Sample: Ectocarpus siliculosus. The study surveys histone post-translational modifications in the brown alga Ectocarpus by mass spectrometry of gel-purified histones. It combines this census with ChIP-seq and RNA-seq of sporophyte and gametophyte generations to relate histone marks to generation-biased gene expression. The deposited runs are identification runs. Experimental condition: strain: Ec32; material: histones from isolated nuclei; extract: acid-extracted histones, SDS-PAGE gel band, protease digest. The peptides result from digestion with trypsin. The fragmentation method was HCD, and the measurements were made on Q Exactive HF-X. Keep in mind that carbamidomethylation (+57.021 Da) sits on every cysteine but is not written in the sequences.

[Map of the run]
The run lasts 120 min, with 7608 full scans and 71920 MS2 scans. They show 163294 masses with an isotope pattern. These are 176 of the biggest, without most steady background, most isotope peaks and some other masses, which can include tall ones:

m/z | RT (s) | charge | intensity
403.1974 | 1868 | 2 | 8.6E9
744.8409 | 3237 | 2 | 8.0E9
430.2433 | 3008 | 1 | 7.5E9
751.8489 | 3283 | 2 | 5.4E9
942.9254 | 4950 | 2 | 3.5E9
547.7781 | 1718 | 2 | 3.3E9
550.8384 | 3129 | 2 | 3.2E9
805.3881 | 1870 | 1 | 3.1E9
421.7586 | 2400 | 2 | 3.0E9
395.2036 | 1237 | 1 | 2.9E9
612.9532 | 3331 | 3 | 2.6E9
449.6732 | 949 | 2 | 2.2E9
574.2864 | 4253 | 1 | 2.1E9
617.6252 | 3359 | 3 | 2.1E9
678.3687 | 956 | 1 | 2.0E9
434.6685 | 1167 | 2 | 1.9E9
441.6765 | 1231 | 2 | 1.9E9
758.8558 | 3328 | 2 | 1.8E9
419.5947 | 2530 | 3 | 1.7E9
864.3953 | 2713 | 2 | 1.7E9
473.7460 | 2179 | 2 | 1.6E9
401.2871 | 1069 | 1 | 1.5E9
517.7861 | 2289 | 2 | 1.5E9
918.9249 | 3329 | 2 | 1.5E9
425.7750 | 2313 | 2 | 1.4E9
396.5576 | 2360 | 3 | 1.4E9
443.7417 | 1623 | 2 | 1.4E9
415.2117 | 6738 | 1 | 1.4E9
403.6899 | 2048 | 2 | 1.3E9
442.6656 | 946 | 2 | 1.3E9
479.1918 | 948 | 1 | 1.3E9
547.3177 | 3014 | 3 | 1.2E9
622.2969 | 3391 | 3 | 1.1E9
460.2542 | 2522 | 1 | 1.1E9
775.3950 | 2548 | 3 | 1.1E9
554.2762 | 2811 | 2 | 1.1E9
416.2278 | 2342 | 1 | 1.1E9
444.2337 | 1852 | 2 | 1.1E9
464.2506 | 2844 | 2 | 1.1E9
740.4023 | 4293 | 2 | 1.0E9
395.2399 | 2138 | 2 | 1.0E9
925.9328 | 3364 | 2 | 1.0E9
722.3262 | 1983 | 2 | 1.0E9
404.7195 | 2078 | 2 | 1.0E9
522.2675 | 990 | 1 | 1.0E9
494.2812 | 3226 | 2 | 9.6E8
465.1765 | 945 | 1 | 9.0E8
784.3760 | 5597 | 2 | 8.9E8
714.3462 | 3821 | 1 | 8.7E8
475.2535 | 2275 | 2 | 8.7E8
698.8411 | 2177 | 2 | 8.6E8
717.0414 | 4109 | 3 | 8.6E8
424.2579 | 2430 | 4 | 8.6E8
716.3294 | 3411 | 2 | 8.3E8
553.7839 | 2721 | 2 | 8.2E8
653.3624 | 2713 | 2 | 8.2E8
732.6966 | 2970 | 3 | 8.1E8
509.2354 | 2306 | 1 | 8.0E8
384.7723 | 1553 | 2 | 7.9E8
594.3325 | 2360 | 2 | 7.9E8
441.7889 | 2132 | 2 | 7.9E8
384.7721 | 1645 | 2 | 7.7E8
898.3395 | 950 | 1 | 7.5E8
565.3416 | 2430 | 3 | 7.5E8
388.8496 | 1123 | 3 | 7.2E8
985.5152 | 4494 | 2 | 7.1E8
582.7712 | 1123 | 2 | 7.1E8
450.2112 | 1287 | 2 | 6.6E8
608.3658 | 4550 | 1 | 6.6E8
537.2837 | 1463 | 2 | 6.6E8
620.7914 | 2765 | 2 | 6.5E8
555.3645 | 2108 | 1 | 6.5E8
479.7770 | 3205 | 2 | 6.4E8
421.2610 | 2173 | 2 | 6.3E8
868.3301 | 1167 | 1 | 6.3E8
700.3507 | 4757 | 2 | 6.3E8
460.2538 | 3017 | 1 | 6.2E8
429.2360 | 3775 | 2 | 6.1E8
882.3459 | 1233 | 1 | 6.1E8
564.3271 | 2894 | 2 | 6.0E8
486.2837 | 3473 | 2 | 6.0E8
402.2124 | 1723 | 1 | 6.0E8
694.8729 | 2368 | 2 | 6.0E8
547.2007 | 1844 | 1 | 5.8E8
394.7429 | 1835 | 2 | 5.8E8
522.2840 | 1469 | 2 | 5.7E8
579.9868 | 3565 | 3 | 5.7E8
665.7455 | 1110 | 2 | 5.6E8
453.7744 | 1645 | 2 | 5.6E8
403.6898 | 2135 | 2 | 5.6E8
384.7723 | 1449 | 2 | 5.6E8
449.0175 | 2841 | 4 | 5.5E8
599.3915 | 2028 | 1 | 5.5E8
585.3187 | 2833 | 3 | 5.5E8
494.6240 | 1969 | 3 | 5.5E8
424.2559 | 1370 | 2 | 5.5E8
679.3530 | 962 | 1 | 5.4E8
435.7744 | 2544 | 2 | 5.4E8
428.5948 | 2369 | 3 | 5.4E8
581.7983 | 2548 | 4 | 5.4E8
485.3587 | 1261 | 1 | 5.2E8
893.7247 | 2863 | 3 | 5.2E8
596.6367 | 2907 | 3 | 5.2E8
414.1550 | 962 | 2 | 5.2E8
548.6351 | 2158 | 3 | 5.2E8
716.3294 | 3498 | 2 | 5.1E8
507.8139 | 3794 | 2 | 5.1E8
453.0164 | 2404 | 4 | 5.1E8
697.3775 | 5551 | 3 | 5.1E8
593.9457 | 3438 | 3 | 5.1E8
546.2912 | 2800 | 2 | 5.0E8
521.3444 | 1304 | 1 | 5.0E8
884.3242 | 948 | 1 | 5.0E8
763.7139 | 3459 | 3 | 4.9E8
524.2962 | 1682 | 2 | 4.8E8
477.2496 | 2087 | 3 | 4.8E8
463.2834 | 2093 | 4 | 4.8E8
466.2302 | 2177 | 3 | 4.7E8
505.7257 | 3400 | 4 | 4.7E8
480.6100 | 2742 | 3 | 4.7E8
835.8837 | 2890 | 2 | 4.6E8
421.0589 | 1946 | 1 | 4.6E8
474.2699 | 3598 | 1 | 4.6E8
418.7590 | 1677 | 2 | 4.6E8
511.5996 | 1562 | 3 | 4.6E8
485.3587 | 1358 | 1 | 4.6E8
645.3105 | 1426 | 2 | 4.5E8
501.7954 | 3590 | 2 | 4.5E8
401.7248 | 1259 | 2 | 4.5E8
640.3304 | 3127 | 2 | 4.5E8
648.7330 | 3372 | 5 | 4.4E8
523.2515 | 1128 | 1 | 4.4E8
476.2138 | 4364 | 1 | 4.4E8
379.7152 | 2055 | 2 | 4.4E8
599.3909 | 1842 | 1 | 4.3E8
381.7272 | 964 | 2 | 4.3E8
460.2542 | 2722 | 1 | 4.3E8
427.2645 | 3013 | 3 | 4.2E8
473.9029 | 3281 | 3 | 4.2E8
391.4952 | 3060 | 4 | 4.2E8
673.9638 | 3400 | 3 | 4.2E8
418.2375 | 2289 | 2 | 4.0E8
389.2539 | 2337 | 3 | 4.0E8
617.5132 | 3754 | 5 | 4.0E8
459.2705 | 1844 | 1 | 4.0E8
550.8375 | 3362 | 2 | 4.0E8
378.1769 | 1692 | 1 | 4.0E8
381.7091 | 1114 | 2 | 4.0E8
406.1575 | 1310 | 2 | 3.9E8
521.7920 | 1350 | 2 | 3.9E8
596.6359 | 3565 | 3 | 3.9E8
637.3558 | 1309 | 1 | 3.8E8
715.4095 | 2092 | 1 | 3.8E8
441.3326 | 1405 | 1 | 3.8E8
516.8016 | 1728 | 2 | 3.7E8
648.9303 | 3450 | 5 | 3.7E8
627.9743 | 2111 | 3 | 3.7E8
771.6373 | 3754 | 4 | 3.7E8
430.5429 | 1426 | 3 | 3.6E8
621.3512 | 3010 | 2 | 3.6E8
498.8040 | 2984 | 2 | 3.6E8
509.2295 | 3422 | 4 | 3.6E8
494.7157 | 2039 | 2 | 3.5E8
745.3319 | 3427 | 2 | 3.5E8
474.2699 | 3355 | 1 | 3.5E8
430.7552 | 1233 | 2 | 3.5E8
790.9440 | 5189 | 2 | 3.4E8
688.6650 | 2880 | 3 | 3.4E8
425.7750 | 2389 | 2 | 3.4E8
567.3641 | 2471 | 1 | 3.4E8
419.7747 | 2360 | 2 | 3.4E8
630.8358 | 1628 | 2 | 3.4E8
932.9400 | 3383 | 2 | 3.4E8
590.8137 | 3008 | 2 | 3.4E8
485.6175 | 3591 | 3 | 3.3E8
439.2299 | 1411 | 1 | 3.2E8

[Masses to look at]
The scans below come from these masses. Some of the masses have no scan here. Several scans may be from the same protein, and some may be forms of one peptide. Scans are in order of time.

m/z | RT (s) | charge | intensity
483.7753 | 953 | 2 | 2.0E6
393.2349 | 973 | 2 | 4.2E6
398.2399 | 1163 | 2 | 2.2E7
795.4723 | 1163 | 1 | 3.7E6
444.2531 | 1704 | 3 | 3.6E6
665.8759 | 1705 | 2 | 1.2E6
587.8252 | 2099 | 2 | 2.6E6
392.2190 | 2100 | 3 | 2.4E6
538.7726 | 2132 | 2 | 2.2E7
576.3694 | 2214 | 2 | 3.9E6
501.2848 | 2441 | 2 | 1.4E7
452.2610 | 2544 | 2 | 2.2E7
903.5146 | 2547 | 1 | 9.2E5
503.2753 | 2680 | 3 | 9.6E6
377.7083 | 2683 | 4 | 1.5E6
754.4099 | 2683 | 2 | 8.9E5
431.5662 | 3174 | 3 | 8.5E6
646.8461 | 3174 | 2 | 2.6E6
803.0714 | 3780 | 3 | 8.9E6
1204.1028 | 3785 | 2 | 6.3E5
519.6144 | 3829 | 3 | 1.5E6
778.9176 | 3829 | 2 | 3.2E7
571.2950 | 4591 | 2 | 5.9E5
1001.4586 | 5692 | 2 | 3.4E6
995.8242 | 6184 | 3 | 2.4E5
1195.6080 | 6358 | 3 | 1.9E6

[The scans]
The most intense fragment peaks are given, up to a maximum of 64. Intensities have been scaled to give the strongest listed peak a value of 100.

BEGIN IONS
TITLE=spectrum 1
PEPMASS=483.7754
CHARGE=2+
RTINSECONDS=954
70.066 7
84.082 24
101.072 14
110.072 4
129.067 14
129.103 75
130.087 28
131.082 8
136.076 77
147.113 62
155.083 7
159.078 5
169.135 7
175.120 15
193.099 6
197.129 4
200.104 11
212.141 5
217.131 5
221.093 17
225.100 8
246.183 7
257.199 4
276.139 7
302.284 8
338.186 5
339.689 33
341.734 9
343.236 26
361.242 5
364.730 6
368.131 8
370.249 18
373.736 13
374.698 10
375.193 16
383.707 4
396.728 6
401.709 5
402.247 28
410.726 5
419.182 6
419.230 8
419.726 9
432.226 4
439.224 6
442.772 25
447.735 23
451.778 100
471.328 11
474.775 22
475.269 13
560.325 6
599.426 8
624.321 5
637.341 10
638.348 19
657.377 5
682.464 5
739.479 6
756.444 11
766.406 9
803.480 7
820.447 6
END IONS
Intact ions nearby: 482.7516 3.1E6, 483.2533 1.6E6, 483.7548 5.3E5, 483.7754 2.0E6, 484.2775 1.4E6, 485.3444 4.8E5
Best candidate: YGM[+15.9949]KKPVK (near certain, 99%)
Labelled peaks: 451.778 (precursor-CH4SO 2+); 136.076 (Y immonium); 129.103 (y1-H2O); 147.113 (y1); 130.087 (y1-NH3); 402.247 (y7 2+); 343.236 (y3); 84.082 (K-NH3 immonium); 474.775 (precursor-H2O 2+); 370.249 (y7-CH4SO 2+); 221.093 (b2); 475.269 (precursor-NH3 2+); 373.736 (y6 2+); 471.328 (y4); 756.444 (b7-CH4SO); 341.734 (y6-CH4SO 2+); 599.426 (y5); 368.131 (b3); 803.480 (y7); 246.183 (y2); 70.066 (P immonium); 193.099 (a2); 560.325 (b5-CH4SO); 820.447 (b7); 410.726 (b7 2+); 657.377 (b6-CH4SO); 682.464 (y6-CH4SO); 624.321 (b5); 432.226 (b4-CH4SO)

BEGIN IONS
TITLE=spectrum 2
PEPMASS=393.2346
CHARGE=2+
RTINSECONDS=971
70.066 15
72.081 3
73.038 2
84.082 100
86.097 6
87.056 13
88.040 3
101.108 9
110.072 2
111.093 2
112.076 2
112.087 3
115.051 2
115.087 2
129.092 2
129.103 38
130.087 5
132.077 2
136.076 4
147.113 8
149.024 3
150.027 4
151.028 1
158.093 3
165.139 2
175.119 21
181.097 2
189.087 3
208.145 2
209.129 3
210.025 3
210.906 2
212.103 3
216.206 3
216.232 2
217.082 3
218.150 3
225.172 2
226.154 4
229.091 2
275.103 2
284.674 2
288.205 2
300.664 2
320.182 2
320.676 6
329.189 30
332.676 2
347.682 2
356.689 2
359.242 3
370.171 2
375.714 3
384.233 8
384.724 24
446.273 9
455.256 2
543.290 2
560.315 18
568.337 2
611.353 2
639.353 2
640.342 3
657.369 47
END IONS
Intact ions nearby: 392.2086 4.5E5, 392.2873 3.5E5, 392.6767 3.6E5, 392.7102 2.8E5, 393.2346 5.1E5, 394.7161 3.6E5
Best candidate: KPNSAIR (toss-up, 50%); or KPNSALR (toss-up, 50%)
These differ only by I and L, which have the same mass.
Labelled peaks (first sequence): 84.082 (K-NH3 immonium); 657.369 (y6); 329.189 (y6 2+); 384.724 (precursor-NH3 2+); 175.119 (y1); 560.315 (y5); 70.066 (P immonium); 87.056 (N immonium); 101.108 (a1); 446.273 (y4); 384.233 (precursor-H2O 2+); 86.097 (L/I immonium); 320.676 (y6-NH3 2+); 226.154 (b2); 212.103 (internal PN); 158.093 (y1-NH3); 359.242 (y3); 209.129 (b2-NH3); 640.342 (y6-NH3); 112.087 (R-NH3 immonium); 543.290 (y5-NH3); 208.145 (b2-H2O); 370.171 (internal PNSA); 320.182 (y6-H2O 2+); 288.205 (y2); 611.353 (b6); 639.353 (y6-H2O)

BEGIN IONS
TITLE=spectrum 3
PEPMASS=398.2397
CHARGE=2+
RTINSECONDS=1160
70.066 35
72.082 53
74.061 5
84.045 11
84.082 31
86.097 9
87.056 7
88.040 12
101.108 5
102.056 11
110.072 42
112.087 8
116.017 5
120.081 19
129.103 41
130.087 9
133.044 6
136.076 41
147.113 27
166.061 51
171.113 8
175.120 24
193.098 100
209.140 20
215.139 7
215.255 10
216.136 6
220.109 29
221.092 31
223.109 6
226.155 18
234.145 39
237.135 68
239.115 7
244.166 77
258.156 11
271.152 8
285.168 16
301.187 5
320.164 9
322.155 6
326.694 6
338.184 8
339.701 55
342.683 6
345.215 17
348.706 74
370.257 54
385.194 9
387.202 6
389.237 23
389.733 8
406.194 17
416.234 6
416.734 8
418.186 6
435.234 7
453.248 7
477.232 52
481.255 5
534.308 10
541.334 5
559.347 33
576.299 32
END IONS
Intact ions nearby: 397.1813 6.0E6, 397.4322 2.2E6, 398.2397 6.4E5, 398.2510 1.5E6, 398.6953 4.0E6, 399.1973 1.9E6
Best candidate: VHTITPK (near certain, 99%)
Labelled peaks: 244.166 (y2); 348.706 (y6 2+); 237.135 (b2); 339.701 (y6-H2O 2+); 72.082 (V immonium); 110.072 (H immonium); 129.103 (y1-H2O); 70.066 (P immonium); 559.347 (y5); 84.082 (K-NH3 immonium); 147.113 (y1); 389.237 (precursor-H2O 2+); 209.140 (a2); 226.155 (y2-H2O); 345.215 (y3); 534.308 (b5-H2O); 130.087 (y1-NH3); 86.097 (L/I immonium); 338.184 (b3); 239.115 (internal HT); 453.248 (internal HTIT); 215.139 (internal TI); 101.108 (K immonium); 541.334 (y5-H2O); 74.061 (T immonium)
Probable co-eluting peptide: GYVAGDSK/2 at m/z 398.70, with 221.092 (b2); 234.145 (y2); 320.164 (b3); 406.194 (y4); 477.232 (y5); 576.299 (y6)

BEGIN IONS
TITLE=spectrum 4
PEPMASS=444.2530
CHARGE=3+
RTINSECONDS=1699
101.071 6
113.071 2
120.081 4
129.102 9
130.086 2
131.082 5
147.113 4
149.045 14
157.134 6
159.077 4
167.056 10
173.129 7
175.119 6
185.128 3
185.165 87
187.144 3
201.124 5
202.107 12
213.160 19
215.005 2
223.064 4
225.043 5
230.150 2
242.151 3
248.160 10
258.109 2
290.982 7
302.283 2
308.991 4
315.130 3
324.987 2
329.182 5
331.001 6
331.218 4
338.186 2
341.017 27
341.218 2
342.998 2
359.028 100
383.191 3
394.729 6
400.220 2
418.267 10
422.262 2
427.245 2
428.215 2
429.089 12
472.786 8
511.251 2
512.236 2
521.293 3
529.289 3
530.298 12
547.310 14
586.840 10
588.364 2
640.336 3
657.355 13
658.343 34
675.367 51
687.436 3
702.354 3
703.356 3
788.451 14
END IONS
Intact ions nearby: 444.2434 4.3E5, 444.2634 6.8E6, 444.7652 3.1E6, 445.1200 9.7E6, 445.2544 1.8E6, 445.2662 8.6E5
Best candidate: GTLDTIGVKDRR (very likely, 90%)
Labelled peaks: 658.343 (b7); 530.298 (y9 2+); 586.840 (y10 2+); 472.786 (y8 2+); 175.119 (y1); 131.082 (a2); 159.077 (b2); 331.218 (y2); 521.293 (y9-H2O 2+); 640.336 (b7-H2O); 422.262 (y7 2+)
Probable co-eluting peptide: VIQEGLTK/2 at m/z 444.26, with 147.113 (y1); 213.160 (b2); 248.160 (y2); 341.218 (b3); 418.267 (y4); 547.310 (y5); 675.367 (y6); 788.451 (y7)

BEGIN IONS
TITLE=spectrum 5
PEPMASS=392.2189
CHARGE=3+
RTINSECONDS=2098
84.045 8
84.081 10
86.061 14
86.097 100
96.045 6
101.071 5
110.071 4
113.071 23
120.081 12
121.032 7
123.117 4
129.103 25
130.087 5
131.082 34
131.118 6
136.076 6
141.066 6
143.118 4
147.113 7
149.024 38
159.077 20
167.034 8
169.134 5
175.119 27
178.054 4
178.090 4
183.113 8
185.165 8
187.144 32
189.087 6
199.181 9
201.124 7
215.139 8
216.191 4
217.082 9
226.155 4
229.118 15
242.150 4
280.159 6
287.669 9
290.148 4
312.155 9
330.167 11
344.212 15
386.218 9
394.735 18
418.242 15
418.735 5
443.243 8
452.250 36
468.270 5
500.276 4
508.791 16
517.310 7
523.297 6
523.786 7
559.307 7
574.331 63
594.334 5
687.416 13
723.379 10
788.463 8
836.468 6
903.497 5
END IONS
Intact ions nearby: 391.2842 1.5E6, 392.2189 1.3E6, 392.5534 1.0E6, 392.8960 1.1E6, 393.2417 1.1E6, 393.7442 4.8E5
Relative to scan 4, the neutral mass is about 156.10 Da lighter. Shared peaks include that scan's b2 and y1. Moved by the same mass, divided by the ion's charge: scan 4's y7 2+ to 344.212 (y6 2+ here), y8 2+ to 394.735 (y7 2+ here), y9 2+ to 452.250 (y8 2+ here), y10 2+ to 508.791 (y9 2+ here).
Best candidate: GTLDTIGVKDR (near certain, 99%)
Labelled peaks: 86.097 (L/I immonium); 574.331 (y5); 452.250 (y8 2+); 131.082 (a2); 187.144 (internal TL-CO); 175.119 (y1); 159.077 (b2); 394.735 (y7 2+); 508.791 (y9 2+); 418.242 (y3); 229.118 (internal LD); 344.212 (y6 2+); 687.416 (y6); 330.167 (internal TLD); 84.081 (K-NH3 immonium); 287.669 (y5 2+); 312.155 (internal TLD-H2O); 386.218 (precursor-H2O 3+); 217.082 (internal DT); 788.463 (y7); 443.243 (y8-H2O 2+); 215.139 (internal TL); 201.124 (internal LD-CO); 517.310 (y4); 141.066 (b2-H2O); 189.087 (internal DT-CO); 903.497 (y8); 290.148 (y2)

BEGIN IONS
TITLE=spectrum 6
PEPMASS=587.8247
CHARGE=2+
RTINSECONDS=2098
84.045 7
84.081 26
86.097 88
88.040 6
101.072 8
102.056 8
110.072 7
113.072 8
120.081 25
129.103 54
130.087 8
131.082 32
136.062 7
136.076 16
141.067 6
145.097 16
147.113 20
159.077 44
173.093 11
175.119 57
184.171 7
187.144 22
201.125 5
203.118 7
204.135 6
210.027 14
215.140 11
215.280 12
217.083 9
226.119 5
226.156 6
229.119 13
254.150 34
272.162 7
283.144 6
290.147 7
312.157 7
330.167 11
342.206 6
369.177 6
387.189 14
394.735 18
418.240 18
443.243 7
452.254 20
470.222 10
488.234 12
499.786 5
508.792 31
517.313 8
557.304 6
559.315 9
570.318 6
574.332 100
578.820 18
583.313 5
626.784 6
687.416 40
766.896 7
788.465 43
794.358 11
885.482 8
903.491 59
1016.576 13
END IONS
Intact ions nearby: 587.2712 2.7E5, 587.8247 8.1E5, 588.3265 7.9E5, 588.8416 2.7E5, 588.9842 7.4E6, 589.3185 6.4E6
Same neutral mass as scan 5, in a different charge state and at about the same time. The peaks in common include that scan's y4, y5, y6, y7, y7 2+, y8, y8 2+ and y9 2+.
Best candidate: GTLDTIGVKDR (near certain, 99%)
Labelled peaks: 574.332 (y5); 86.097 (L/I immonium); 903.491 (y8); 175.119 (y1); 159.077 (b2); 788.465 (y7); 687.416 (y6); 254.150 (b3-H2O); 131.082 (a2); 508.792 (y9 2+); 84.081 (K-NH3 immonium); 187.144 (internal TL-CO); 452.254 (y8 2+); 394.735 (y7 2+); 418.240 (y3); 578.820 (precursor-H2O 2+); 387.189 (b4); 229.119 (internal LD); 1016.576 (y9); 488.234 (b5); 215.140 (internal TL); 330.167 (internal TLD); 470.222 (b5-H2O); 559.315 (y10 2+); 217.083 (internal DT); 885.482 (y8-H2O); 517.313 (y4); 290.147 (y2); 312.157 (internal TLD-H2O); 443.243 (y8-H2O 2+); 272.162 (b3); 557.304 (y5-NH3); 88.040 (D immonium); 141.067 (b2-H2O); 369.177 (b4-H2O); 499.786 (y9-H2O 2+); 201.125 (internal LD-CO); 583.313 (b6-H2O)

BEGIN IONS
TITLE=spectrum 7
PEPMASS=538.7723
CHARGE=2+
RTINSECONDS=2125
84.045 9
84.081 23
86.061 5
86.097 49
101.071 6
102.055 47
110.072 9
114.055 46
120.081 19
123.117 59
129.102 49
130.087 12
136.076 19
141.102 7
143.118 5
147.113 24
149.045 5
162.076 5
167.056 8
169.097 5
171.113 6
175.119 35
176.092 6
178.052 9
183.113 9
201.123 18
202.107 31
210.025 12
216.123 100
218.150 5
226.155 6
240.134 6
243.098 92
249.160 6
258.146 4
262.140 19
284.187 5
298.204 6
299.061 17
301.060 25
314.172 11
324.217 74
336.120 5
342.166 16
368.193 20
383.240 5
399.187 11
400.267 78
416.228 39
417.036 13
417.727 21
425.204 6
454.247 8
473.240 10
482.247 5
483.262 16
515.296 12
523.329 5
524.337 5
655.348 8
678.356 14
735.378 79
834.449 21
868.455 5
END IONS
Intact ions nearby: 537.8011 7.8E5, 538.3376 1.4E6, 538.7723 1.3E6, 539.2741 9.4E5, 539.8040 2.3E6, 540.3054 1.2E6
Best candidate: [+42.0106]-AEVGYDPKR (near certain, 99%)
Labelled peaks: 243.098 (b2); 735.378 (y6); 400.267 (y3); 102.055 (E immonium); 114.055 (b1); 175.119 (y1); 84.081 (K-NH3 immonium); 834.449 (y7); 417.727 (y7 2+); 368.193 (y6 2+); 136.076 (Y immonium); 342.166 (b3); 678.356 (y5); 515.296 (y4); 399.187 (b4); 314.172 (a3); 473.240 (y8-H2O 2+); 84.045 (E-H2O immonium); 383.240 (y3-NH3); 482.247 (y8 2+); 86.061 (a1); 336.120 (internal GYD)

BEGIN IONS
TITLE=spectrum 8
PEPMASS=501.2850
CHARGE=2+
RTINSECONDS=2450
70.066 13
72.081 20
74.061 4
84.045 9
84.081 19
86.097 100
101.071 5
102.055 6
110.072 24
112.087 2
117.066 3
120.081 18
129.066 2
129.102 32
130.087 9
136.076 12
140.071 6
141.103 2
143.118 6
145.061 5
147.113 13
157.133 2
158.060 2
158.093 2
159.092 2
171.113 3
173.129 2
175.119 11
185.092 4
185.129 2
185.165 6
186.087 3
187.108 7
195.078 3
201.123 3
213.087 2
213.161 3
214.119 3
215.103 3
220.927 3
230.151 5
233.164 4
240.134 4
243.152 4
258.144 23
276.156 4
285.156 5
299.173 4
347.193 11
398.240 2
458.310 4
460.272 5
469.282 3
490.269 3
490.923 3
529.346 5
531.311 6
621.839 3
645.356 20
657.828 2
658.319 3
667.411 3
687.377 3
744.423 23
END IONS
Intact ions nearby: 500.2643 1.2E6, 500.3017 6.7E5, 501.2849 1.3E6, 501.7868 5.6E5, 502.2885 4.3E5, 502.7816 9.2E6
Best candidate: SGIVNAIAEK (near certain, 99%)
Labelled peaks: 86.097 (L/I immonium); 129.102 (y1-H2O); 744.423 (y7); 258.144 (b3); 645.356 (y6); 72.081 (V immonium); 84.081 (K-NH3 immonium); 147.113 (y1); 347.193 (y3); 84.045 (E-H2O immonium); 130.087 (y1-NH3); 185.165 (internal IV-CO); 531.311 (y5); 143.118 (internal GI-CO); 102.055 (E immonium); 230.151 (a3); 460.272 (y4); 285.156 (internal VNA); 145.061 (b2); 276.156 (y2); 299.173 (internal NAI); 240.134 (b3-H2O); 186.087 (internal NA); 171.113 (internal GI); 213.161 (internal IV); 117.066 (a2); 214.119 (internal VN); 158.093 (internal NA-CO); 185.129 (internal AI); 157.133 (internal AI-CO); 398.240 (internal IVNA)

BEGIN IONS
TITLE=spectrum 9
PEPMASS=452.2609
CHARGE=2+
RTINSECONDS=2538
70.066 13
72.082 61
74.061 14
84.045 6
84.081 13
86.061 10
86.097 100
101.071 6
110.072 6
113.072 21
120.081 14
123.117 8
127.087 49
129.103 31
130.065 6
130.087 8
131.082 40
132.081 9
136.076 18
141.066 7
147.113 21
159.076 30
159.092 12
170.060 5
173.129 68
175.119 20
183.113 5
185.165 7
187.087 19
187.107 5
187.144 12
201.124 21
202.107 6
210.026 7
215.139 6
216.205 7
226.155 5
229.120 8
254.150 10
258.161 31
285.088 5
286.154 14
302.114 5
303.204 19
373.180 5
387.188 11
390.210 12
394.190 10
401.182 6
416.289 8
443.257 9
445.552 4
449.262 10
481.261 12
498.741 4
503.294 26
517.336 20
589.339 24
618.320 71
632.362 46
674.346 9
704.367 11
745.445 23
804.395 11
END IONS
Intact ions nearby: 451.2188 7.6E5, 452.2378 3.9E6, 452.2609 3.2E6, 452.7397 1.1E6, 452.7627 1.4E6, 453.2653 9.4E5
Against scan 6, this peptide measures about 271.13 Da lighter. Recurring here: that scan's b2 and b4. Moved by the same mass: scan 6's y3 to 147.113 (y1 here), y5 to 303.204 (y3 here), y6 to 416.289 (y4 here), y7 to 517.336 (y5 here), y8 to 632.362 (y6 here).
Best candidate: GTLDTIGVK (near certain, 99%)
Labelled peaks: 86.097 (L/I immonium); 72.082 (V immonium); 632.362 (y6); 131.082 (a2); 129.103 (y1-H2O); 159.076 (b2); 745.445 (y7); 147.113 (y1); 517.336 (y5); 303.204 (y3); 74.061 (T immonium); 84.081 (K-NH3 immonium); 387.188 (b4); 254.150 (b3-H2O); 443.257 (precursor-H2O 2+); 130.087 (y1-NH3); 416.289 (y4); 141.066 (b2-H2O)
Probable co-eluting peptide: VWDISQR/2 at m/z 452.24, with 175.119 (y1); 286.154 (b2); 390.210 (y3); 401.182 (b3); 503.294 (y4); 618.320 (y5)

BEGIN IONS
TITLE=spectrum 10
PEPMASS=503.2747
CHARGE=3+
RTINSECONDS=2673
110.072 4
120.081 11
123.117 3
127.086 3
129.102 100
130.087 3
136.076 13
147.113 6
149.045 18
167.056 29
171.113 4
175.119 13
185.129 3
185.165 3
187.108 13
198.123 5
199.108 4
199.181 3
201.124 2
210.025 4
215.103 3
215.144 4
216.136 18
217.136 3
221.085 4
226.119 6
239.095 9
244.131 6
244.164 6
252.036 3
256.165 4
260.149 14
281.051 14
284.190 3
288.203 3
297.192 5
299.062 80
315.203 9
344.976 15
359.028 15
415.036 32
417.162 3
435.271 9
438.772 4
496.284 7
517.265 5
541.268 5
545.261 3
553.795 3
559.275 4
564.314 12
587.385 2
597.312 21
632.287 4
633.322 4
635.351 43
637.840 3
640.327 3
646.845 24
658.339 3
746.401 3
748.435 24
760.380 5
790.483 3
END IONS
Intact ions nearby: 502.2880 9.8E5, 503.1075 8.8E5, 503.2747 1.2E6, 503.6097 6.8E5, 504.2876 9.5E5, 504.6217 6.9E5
Best candidate: SKVSDDKLAEFIR (near certain, 99%)
Labelled peaks: 635.351 (y5); 748.435 (y6); 646.845 (y11 2+); 597.312 (y10 2+); 216.136 (b2); 175.119 (y1); 564.314 (y4); 120.081 (F immonium); 315.203 (b3); 435.271 (y3); 496.284 (y8 2+); 517.265 (b5); 198.123 (b2-H2O); 297.192 (b3-H2O); 760.380 (b7); 199.108 (b2-NH3); 438.772 (y7 2+); 632.287 (b6); 553.795 (y9 2+); 637.840 (y11-H2O 2+); 288.203 (y2); 417.162 (internal VSDD); 217.136 (b2 iso1)

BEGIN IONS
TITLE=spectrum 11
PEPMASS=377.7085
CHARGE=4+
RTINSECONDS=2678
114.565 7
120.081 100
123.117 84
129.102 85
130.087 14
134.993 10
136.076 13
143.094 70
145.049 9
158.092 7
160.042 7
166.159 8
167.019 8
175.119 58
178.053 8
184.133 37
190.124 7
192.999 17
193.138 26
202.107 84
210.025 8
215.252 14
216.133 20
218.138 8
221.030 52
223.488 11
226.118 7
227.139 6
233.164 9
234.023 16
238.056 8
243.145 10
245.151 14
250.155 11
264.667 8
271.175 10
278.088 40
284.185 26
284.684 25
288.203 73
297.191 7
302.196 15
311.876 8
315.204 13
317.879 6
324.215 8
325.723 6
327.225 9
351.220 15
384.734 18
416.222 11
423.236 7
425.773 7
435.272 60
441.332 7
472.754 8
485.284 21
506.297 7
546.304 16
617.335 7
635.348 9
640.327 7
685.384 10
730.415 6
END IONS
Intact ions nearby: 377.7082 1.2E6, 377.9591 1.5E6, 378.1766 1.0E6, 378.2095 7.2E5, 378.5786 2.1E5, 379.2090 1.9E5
The same neutral mass as scan 10, in a different charge state and at about the same time. Shared peaks include scan 10's b2, b3, y1, y2, y3 and y5.
Best candidate: SKVSDDKLAEFIR (near certain, 99%)
Labelled peaks: 120.081 (F immonium); 288.203 (y2); 435.272 (y3); 175.119 (y1); 216.133 (b2); 546.304 (y4-H2O); 315.204 (b3); 271.175 (y2-NH3); 635.348 (y5); 218.138 (y3 2+); 472.754 (b9 2+); 297.191 (b3-H2O); 158.092 (y1-NH3); 617.335 (y5-H2O); 730.415 (y6-H2O)

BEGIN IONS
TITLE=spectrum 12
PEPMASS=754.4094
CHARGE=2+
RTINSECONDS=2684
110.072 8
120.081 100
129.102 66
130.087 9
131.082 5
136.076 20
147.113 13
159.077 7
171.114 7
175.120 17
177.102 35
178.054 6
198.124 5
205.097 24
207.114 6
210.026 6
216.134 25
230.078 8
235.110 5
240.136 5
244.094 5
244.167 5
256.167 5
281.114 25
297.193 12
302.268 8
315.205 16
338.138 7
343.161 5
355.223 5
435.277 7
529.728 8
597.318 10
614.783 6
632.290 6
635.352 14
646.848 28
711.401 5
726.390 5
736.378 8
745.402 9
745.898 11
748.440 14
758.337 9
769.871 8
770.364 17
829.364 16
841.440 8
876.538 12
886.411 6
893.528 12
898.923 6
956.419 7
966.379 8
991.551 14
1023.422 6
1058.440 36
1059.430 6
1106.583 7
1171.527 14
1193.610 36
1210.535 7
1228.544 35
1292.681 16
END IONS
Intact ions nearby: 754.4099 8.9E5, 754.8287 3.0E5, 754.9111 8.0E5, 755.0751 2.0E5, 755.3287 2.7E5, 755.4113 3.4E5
Same neutral mass as scan 11, at another charge and at about the same time. Shared peaks include scan 11's b2, b3, y1, y3 and y5.
Best candidate: SKVSDDKLAEFIR (near certain, 99%)
Labelled peaks: 120.081 (F immonium); 1193.610 (y10); 646.848 (y11 2+); 216.134 (b2); 175.120 (y1); 315.205 (b3); 1292.681 (y11); 748.440 (y6); 991.551 (y8); 635.352 (y5); 297.193 (b3-H2O); 876.538 (y7); 745.898 (precursor-NH3 2+); 597.318 (y10 2+); 745.402 (precursor-H2O 2+); 1106.583 (y9); 435.277 (y3); 632.290 (b6); 198.124 (b2-H2O)

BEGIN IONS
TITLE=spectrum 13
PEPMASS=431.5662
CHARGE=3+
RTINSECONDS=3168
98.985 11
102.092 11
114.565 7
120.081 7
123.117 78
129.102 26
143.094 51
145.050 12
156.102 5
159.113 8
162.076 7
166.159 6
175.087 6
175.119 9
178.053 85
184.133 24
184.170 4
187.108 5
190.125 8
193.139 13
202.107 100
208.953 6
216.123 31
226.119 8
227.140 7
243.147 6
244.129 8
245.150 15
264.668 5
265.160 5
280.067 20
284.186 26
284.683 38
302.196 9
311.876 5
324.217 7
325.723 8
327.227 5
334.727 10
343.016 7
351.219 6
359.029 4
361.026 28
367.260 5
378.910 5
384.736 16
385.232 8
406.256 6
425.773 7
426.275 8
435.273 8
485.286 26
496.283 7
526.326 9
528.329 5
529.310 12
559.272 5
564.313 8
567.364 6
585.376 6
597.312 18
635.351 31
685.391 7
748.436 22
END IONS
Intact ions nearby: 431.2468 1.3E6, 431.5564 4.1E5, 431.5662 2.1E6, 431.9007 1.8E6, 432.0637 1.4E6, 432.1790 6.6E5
Against scan 10, the neutral mass is about 215.13 Da lighter. Recurring here: that scan's y1, y3, y4, y5, y6, y8 2+ and y10 2+.
Best candidate: VSDDKLAEFIR (very likely, 90%)
Labelled peaks: 635.351 (y5); 748.436 (y6); 597.312 (y10 2+); 175.119 (y1); 159.113 (a2); 435.273 (y3); 564.313 (y4); 120.081 (F immonium); 496.283 (y8 2+); 187.108 (b2)

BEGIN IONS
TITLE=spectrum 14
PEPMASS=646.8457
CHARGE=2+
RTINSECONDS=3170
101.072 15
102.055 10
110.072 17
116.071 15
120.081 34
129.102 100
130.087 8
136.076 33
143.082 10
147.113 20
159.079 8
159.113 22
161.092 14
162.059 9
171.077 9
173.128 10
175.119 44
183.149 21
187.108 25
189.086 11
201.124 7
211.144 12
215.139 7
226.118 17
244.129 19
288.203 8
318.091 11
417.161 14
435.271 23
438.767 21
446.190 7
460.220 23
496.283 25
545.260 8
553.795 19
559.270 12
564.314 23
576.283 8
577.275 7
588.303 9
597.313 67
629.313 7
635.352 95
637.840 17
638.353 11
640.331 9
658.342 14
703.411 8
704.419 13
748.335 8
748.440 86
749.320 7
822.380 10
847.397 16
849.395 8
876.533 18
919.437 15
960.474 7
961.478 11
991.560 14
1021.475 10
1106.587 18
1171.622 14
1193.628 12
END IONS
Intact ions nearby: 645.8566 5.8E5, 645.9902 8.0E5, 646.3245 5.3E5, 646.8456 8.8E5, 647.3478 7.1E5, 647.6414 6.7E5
The same neutral mass as scan 13, at another charge and at about the same time. Recurring here: scan 13's b2, y1, y3, y4, y5, y6, y8 2+ and y10 2+.
Best candidate: VSDDKLAEFIR (near certain, 99%)
Labelled peaks: 635.352 (y5); 748.440 (y6); 597.313 (y10 2+); 175.119 (y1); 120.081 (F immonium); 496.283 (y8 2+); 187.108 (b2); 564.314 (y4); 435.271 (y3); 159.113 (a2); 438.767 (y7 2+); 553.795 (y9 2+); 244.129 (internal DK); 1106.587 (y9); 876.533 (y7); 637.840 (precursor-H2O 2+); 658.342 (b6); 417.161 (b4); 991.560 (y8); 1193.628 (y10); 102.055 (E immonium); 640.331 (b6-H2O); 588.303 (y10-H2O 2+); 288.203 (y2); 545.260 (b5); 446.190 (internal SDDK)

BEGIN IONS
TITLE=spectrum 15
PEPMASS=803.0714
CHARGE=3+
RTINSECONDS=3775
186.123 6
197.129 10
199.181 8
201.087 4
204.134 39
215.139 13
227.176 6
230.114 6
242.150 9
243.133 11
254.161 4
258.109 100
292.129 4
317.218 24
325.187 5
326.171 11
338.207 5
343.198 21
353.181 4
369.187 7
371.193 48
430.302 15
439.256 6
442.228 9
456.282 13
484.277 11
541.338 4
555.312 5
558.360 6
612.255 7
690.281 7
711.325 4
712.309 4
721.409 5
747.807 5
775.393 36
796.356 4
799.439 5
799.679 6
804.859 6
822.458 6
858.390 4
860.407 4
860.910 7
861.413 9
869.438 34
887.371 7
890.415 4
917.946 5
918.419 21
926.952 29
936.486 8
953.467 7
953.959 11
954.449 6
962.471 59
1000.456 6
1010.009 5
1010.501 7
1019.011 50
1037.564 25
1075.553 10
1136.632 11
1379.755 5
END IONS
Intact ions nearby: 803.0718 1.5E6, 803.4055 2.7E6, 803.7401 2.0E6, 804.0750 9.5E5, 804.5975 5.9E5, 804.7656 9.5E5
Best candidate: GAEILADGEGDDKVTNTYQLIGK (near certain, 99%)
Labelled peaks: 258.109 (b3); 962.471 (y18 2+); 1019.011 (y19 2+); 371.193 (b4); 204.134 (y2); 869.438 (y16 2+); 926.952 (y17 2+); 1037.564 (y9); 317.218 (y3); 343.198 (a4); 430.302 (y4); 456.282 (a5); 215.139 (internal EI-CO); 243.133 (internal EI); 484.277 (b5); 1136.632 (y10); 953.959 (y18-NH3 2+); 1075.553 (y20 2+); 242.150 (internal QL); 199.181 (internal IL-CO); 1010.501 (y19-NH3 2+); 953.467 (y18-H2O 2+); 227.176 (internal IL); 558.360 (y5); 230.114 (a3); 186.123 (y2-H2O); 917.946 (y17-H2O 2+); 555.312 (b6); 1010.009 (y19-H2O 2+); 1379.755 (y12); 353.181 (b4-H2O); 201.087 (internal AE); 292.129 (internal YQ); 541.338 (y5-NH3)

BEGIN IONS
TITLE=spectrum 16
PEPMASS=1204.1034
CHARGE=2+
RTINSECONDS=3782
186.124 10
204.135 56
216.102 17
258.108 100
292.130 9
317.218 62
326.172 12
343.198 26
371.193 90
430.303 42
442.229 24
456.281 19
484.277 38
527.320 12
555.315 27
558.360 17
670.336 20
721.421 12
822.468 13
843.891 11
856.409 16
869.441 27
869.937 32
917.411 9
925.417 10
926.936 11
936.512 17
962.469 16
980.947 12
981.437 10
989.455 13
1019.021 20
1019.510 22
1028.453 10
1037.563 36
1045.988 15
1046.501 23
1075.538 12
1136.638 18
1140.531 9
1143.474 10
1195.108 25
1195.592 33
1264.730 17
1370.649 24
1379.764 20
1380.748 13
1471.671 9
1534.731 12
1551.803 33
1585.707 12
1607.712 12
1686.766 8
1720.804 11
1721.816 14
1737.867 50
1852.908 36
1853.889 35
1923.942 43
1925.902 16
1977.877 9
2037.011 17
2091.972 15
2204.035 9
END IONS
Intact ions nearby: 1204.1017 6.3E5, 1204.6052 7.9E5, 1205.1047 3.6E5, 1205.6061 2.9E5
Same neutral mass as scan 15, in a different charge state and at about the same time. Shared peaks include that scan's y9, y10, y12, y16 2+, y17 2+, y18 2+, y19 2+ and y20 2+.
Best candidate: GAEILADGEGDDKVTNTYQLIGK (near certain, 99%)
Labelled peaks: 258.108 (b3); 371.193 (b4); 317.218 (y3); 204.135 (y2); 1737.867 (y16); 1923.942 (y18); 430.303 (y4); 484.277 (b5); 1037.563 (y9); 1852.908 (y17); 1195.592 (precursor-NH3 2+); 1551.803 (y14); 869.937 (y16 2+ iso1); 555.315 (b6); 869.441 (y16 2+); 343.198 (a4); 1195.108 (precursor-H2O 2+); 1370.649 (b14); 1379.764 (y12); 1019.021 (y19 2+); 670.336 (b7); 456.281 (a5); 1136.638 (y10); 1264.730 (y11); 936.512 (y8); 558.360 (y5); 2037.011 (y19); 962.469 (y18 2+); 856.409 (b9); 1045.988 (b20 2+); 989.455 (b19 2+); 822.468 (y7); 527.320 (a6); 1075.538 (y20 2+); 1585.707 (b16); 721.421 (y6); 980.947 (b19-NH3 2+); 843.891 (b17 2+); 926.936 (y17 2+); 925.417 (b18 2+); 1028.453 (b11); 1143.474 (b12); 186.124 (y2-H2O); 1471.671 (b15); 2204.035 (b21); 292.130 (internal YQ); 1977.877 (b19); 1686.766 (b17)

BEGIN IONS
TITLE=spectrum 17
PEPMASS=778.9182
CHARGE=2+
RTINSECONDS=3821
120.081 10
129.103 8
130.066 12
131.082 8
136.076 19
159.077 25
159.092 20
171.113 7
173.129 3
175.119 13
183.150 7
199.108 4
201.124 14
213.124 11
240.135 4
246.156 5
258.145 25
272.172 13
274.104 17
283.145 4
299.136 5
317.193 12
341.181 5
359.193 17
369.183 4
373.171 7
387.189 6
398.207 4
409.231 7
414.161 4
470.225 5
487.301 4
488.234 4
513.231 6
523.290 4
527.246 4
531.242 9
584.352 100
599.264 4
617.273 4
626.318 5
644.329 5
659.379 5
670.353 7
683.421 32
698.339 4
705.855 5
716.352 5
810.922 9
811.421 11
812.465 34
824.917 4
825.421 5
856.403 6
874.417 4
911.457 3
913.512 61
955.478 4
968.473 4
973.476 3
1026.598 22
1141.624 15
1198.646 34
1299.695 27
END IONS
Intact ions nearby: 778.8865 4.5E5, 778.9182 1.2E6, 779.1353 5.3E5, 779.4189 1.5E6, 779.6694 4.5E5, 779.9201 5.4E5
Best candidate: SAVTGDLTEVPGIAAR (near certain, 99%)
Labelled peaks: 584.352 (y6); 913.512 (y9); 812.465 (y8); 1198.646 (y12); 683.421 (y7); 1299.695 (y13); 159.077 (b2); 258.145 (b3); 1026.598 (y10); 359.193 (b4); 274.104 (internal TGD); 1141.624 (y11); 201.124 (internal VT); 175.119 (y1); 317.193 (y3); 531.242 (b6); 131.082 (a2); 373.171 (internal VTGD); 171.113 (internal AV); 513.231 (b6-H2O); 387.189 (internal TGDL); 856.403 (b9-H2O); 341.181 (b4-H2O); 644.329 (b7); 246.156 (y2); 626.318 (b7-H2O); 874.417 (b9); 487.301 (y5); 955.478 (b10-H2O); 398.207 (b5-H2O); 240.135 (b3-H2O); 173.129 (internal VT-CO)

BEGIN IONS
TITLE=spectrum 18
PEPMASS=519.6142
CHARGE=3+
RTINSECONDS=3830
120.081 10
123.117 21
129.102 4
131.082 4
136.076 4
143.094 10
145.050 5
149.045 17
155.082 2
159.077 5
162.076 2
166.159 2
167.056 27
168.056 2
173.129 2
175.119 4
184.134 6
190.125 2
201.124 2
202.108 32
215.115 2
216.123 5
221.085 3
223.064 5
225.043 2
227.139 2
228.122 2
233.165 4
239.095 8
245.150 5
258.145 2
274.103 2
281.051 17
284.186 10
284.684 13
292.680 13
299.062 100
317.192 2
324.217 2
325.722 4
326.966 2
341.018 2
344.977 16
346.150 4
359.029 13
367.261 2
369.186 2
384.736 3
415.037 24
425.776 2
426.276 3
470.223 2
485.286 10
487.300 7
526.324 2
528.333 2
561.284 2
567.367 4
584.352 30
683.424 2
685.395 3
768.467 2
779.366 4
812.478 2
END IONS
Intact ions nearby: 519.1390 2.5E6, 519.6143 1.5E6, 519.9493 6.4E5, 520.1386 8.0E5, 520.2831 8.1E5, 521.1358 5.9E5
The same neutral mass as scan 17, in a different charge state and at about the same time. The peaks in common include scan 17's b2, b3, y1, y3, y5, y6 and y7.
Best candidate: SAVTGDLTEVPGIAAR (very likely, 90%)
Labelled peaks: 584.352 (y6); 292.680 (y6 2+); 487.300 (y5); 159.077 (b2); 131.082 (a2); 175.119 (y1); 258.145 (b3); 683.424 (y7); 317.192 (y3)

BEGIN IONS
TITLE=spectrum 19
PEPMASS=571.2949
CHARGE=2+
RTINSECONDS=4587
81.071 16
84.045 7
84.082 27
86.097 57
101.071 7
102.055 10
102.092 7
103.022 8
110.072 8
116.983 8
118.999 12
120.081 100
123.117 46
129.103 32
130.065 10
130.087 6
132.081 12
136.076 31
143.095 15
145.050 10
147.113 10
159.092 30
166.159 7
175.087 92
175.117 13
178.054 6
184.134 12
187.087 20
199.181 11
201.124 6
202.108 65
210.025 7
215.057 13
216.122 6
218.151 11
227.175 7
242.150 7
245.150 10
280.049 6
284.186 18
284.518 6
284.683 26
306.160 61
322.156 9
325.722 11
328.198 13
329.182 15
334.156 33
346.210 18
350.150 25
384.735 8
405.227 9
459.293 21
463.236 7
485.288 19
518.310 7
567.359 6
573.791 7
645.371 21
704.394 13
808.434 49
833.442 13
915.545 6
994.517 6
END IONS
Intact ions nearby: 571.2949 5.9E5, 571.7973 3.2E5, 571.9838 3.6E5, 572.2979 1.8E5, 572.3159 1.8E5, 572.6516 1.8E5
Best candidate: FWYWLQAK (near certain, 99%)
Labelled peaks: 120.081 (F immonium); 306.160 (a2); 86.097 (L/I immonium); 808.434 (y6); 334.156 (b2); 129.103 (y1-H2O); 136.076 (Y immonium); 159.092 (W immonium); 84.082 (K-NH3 immonium); 645.371 (y5); 459.293 (y4); 346.210 (y3); 329.182 (y3-NH3); 328.198 (y3-H2O); 218.151 (y2); 147.113 (y1); 101.071 (Q immonium); 463.236 (internal YWL); 84.045 (Q-NH3 immonium); 994.517 (y7); 201.124 (y2-NH3); 130.087 (y1-NH3)

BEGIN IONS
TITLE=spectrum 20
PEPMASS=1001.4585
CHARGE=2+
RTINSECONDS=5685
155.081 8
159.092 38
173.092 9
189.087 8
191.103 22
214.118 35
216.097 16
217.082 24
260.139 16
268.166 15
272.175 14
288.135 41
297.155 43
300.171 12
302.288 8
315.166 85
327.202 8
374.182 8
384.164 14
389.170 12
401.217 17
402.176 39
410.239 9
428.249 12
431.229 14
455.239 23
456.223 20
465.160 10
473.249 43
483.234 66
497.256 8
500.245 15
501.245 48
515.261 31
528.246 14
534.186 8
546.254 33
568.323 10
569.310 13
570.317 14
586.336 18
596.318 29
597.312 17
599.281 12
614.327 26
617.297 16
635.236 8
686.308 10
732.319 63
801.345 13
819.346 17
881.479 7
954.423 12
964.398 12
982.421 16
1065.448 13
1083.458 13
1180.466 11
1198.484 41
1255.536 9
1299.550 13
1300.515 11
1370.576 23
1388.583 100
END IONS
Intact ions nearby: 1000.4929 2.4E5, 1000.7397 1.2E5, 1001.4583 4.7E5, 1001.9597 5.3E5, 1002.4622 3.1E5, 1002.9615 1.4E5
Best candidate: VNTWIPGIYDADSYTDTA (very likely, 90%)
Labelled peaks: 1388.583 (y13); 315.166 (b3); 483.234 (b4-H2O); 501.245 (b4); 473.249 (a4); 297.155 (b3-H2O); 288.135 (internal TW); 402.176 (internal NTW); 159.092 (W immonium); 214.118 (b2); 546.254 (internal PGIYD); 515.261 (internal NTWI); 596.318 (b5-H2O); 614.327 (b5); 217.082 (internal TD); 1370.576 (y13-H2O); 191.103 (y2); 586.336 (a5); 401.217 (internal TWI); 216.097 (internal NT); 260.139 (internal TW-CO); 268.166 (internal IPG); 272.175 (internal WI-CO); 431.229 (internal PGIY); 384.164 (internal NTW-H2O); 389.170 (y4-H2O); 300.171 (internal WI); 465.160 (internal YDAD); 173.092 (y2-H2O); 189.087 (internal TD-CO); 155.081 (internal PG); 881.479 (b8)

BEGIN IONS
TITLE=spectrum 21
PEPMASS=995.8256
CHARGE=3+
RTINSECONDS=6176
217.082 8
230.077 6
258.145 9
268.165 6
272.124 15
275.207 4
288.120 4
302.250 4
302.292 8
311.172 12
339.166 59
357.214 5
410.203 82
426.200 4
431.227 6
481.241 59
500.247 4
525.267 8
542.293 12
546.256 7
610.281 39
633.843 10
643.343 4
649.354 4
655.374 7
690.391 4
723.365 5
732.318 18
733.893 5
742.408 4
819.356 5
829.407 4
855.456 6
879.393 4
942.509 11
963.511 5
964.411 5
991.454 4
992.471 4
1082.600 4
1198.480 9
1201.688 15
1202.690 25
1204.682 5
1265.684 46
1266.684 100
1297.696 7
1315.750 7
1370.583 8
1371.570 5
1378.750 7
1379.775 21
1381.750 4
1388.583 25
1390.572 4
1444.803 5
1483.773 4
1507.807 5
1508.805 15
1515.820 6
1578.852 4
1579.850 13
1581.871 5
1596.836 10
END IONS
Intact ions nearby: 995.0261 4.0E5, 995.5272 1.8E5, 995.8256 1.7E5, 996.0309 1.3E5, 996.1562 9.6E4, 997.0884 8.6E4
Best candidate: SGIVNAIAEKVNTWIPGIYDADSYTDTA at M+1 (very likely, 90%)
Labelled peaks: 1388.583 (y13); 1579.850 (b15-NH3); 542.293 (b6); 258.145 (b3); 525.267 (b6-NH3); 1370.583 (y13-H2O); 1297.696 (b13); 655.374 (b7); 855.456 (b9); 733.893 (b14-NH3 2+); 357.214 (b4); 742.408 (b14 2+); 1483.773 (b14); 288.120 (y3-H2O); 649.354 (b13 2+); 1578.852 (b15-H2O); 1082.600 (b11)

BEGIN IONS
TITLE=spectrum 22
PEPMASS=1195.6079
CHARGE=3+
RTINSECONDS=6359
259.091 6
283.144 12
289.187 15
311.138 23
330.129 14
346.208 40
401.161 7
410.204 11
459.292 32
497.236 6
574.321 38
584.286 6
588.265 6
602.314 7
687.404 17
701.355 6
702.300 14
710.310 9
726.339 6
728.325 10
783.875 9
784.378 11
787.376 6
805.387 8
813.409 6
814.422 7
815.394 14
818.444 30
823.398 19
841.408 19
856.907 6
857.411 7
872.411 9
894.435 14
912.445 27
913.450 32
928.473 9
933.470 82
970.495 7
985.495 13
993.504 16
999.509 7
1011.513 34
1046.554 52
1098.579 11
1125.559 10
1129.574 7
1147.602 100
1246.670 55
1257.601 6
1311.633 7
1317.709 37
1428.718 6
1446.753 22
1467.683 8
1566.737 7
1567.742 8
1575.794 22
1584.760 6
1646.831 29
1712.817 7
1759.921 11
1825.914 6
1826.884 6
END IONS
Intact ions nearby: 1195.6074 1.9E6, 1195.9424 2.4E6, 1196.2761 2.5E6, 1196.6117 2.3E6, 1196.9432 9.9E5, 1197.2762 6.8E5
Best candidate: no peptide assigned

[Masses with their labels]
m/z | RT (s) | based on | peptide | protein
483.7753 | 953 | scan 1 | YGM[+15.9949]KKPVK | rps12
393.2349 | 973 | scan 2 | KPNSAIR (I or L uncertain) | rps12
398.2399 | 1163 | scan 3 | VHTITPK | rps12
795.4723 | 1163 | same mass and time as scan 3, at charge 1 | VHTITPK | rps12
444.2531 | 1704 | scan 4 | GTLDTIGVKDRR | rps12
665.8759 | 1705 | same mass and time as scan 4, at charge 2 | GTLDTIGVKDRR | rps12
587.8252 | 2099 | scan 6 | GTLDTIGVKDR | rps12
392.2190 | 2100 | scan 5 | GTLDTIGVKDR | rps12
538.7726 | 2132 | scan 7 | [+42.0106]-AEVGYDPKR | Uncharacterized protein (D7FQ44)
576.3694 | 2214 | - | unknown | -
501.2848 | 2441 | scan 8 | SGIVNAIAEK | Uncharacterized protein (D7FQ44)
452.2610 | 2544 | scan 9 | GTLDTIGVK | rps12
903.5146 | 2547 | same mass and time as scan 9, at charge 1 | GTLDTIGVK | rps12
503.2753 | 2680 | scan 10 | SKVSDDKLAEFIR | Uncharacterized protein (D7FQ44)
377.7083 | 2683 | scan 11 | SKVSDDKLAEFIR | Uncharacterized protein (D7FQ44)
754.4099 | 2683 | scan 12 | SKVSDDKLAEFIR | Uncharacterized protein (D7FQ44)
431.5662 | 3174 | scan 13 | VSDDKLAEFIR | Uncharacterized protein (D7FQ44)
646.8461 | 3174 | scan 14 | VSDDKLAEFIR | Uncharacterized protein (D7FQ44)
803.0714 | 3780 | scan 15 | GAEILADGEGDDKVTNTYQLIGK | Uncharacterized protein (D7FQ44)
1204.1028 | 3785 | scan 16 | GAEILADGEGDDKVTNTYQLIGK | Uncharacterized protein (D7FQ44)
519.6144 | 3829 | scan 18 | SAVTGDLTEVPGIAAR | Uncharacterized protein (D7FQ44)
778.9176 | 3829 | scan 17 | SAVTGDLTEVPGIAAR | Uncharacterized protein (D7FQ44)
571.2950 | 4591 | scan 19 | FWYWLQAK | Uncharacterized protein (D7FQ44)
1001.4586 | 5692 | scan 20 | VNTWIPGIYDADSYTDTA | Uncharacterized protein (D7FQ44)
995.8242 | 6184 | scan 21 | SGIVNAIAEKVNTWIPGIYDADSYTDTA at M+1 | Uncharacterized protein (D7FQ44)
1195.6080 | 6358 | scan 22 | unknown | -

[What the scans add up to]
- Scans 1, 2, 3, 4, 5, 6 and 9: 6 peptides of Small ribosomal subunit protein uS12c (rps12, D1J727). These scans cover residues 37-50, 100-111 and 117-124 of its 124 residues.
- Scans 7, 8, 10, 11, 12, 13, 14, 15, 16, 17, 18, 19, 20 and 21: 9 peptides of Uncharacterized protein (Esi_0002_0150, D7FQ44). These scans cover residues 2-62, 85-92 and 99-126 of its 126 residues.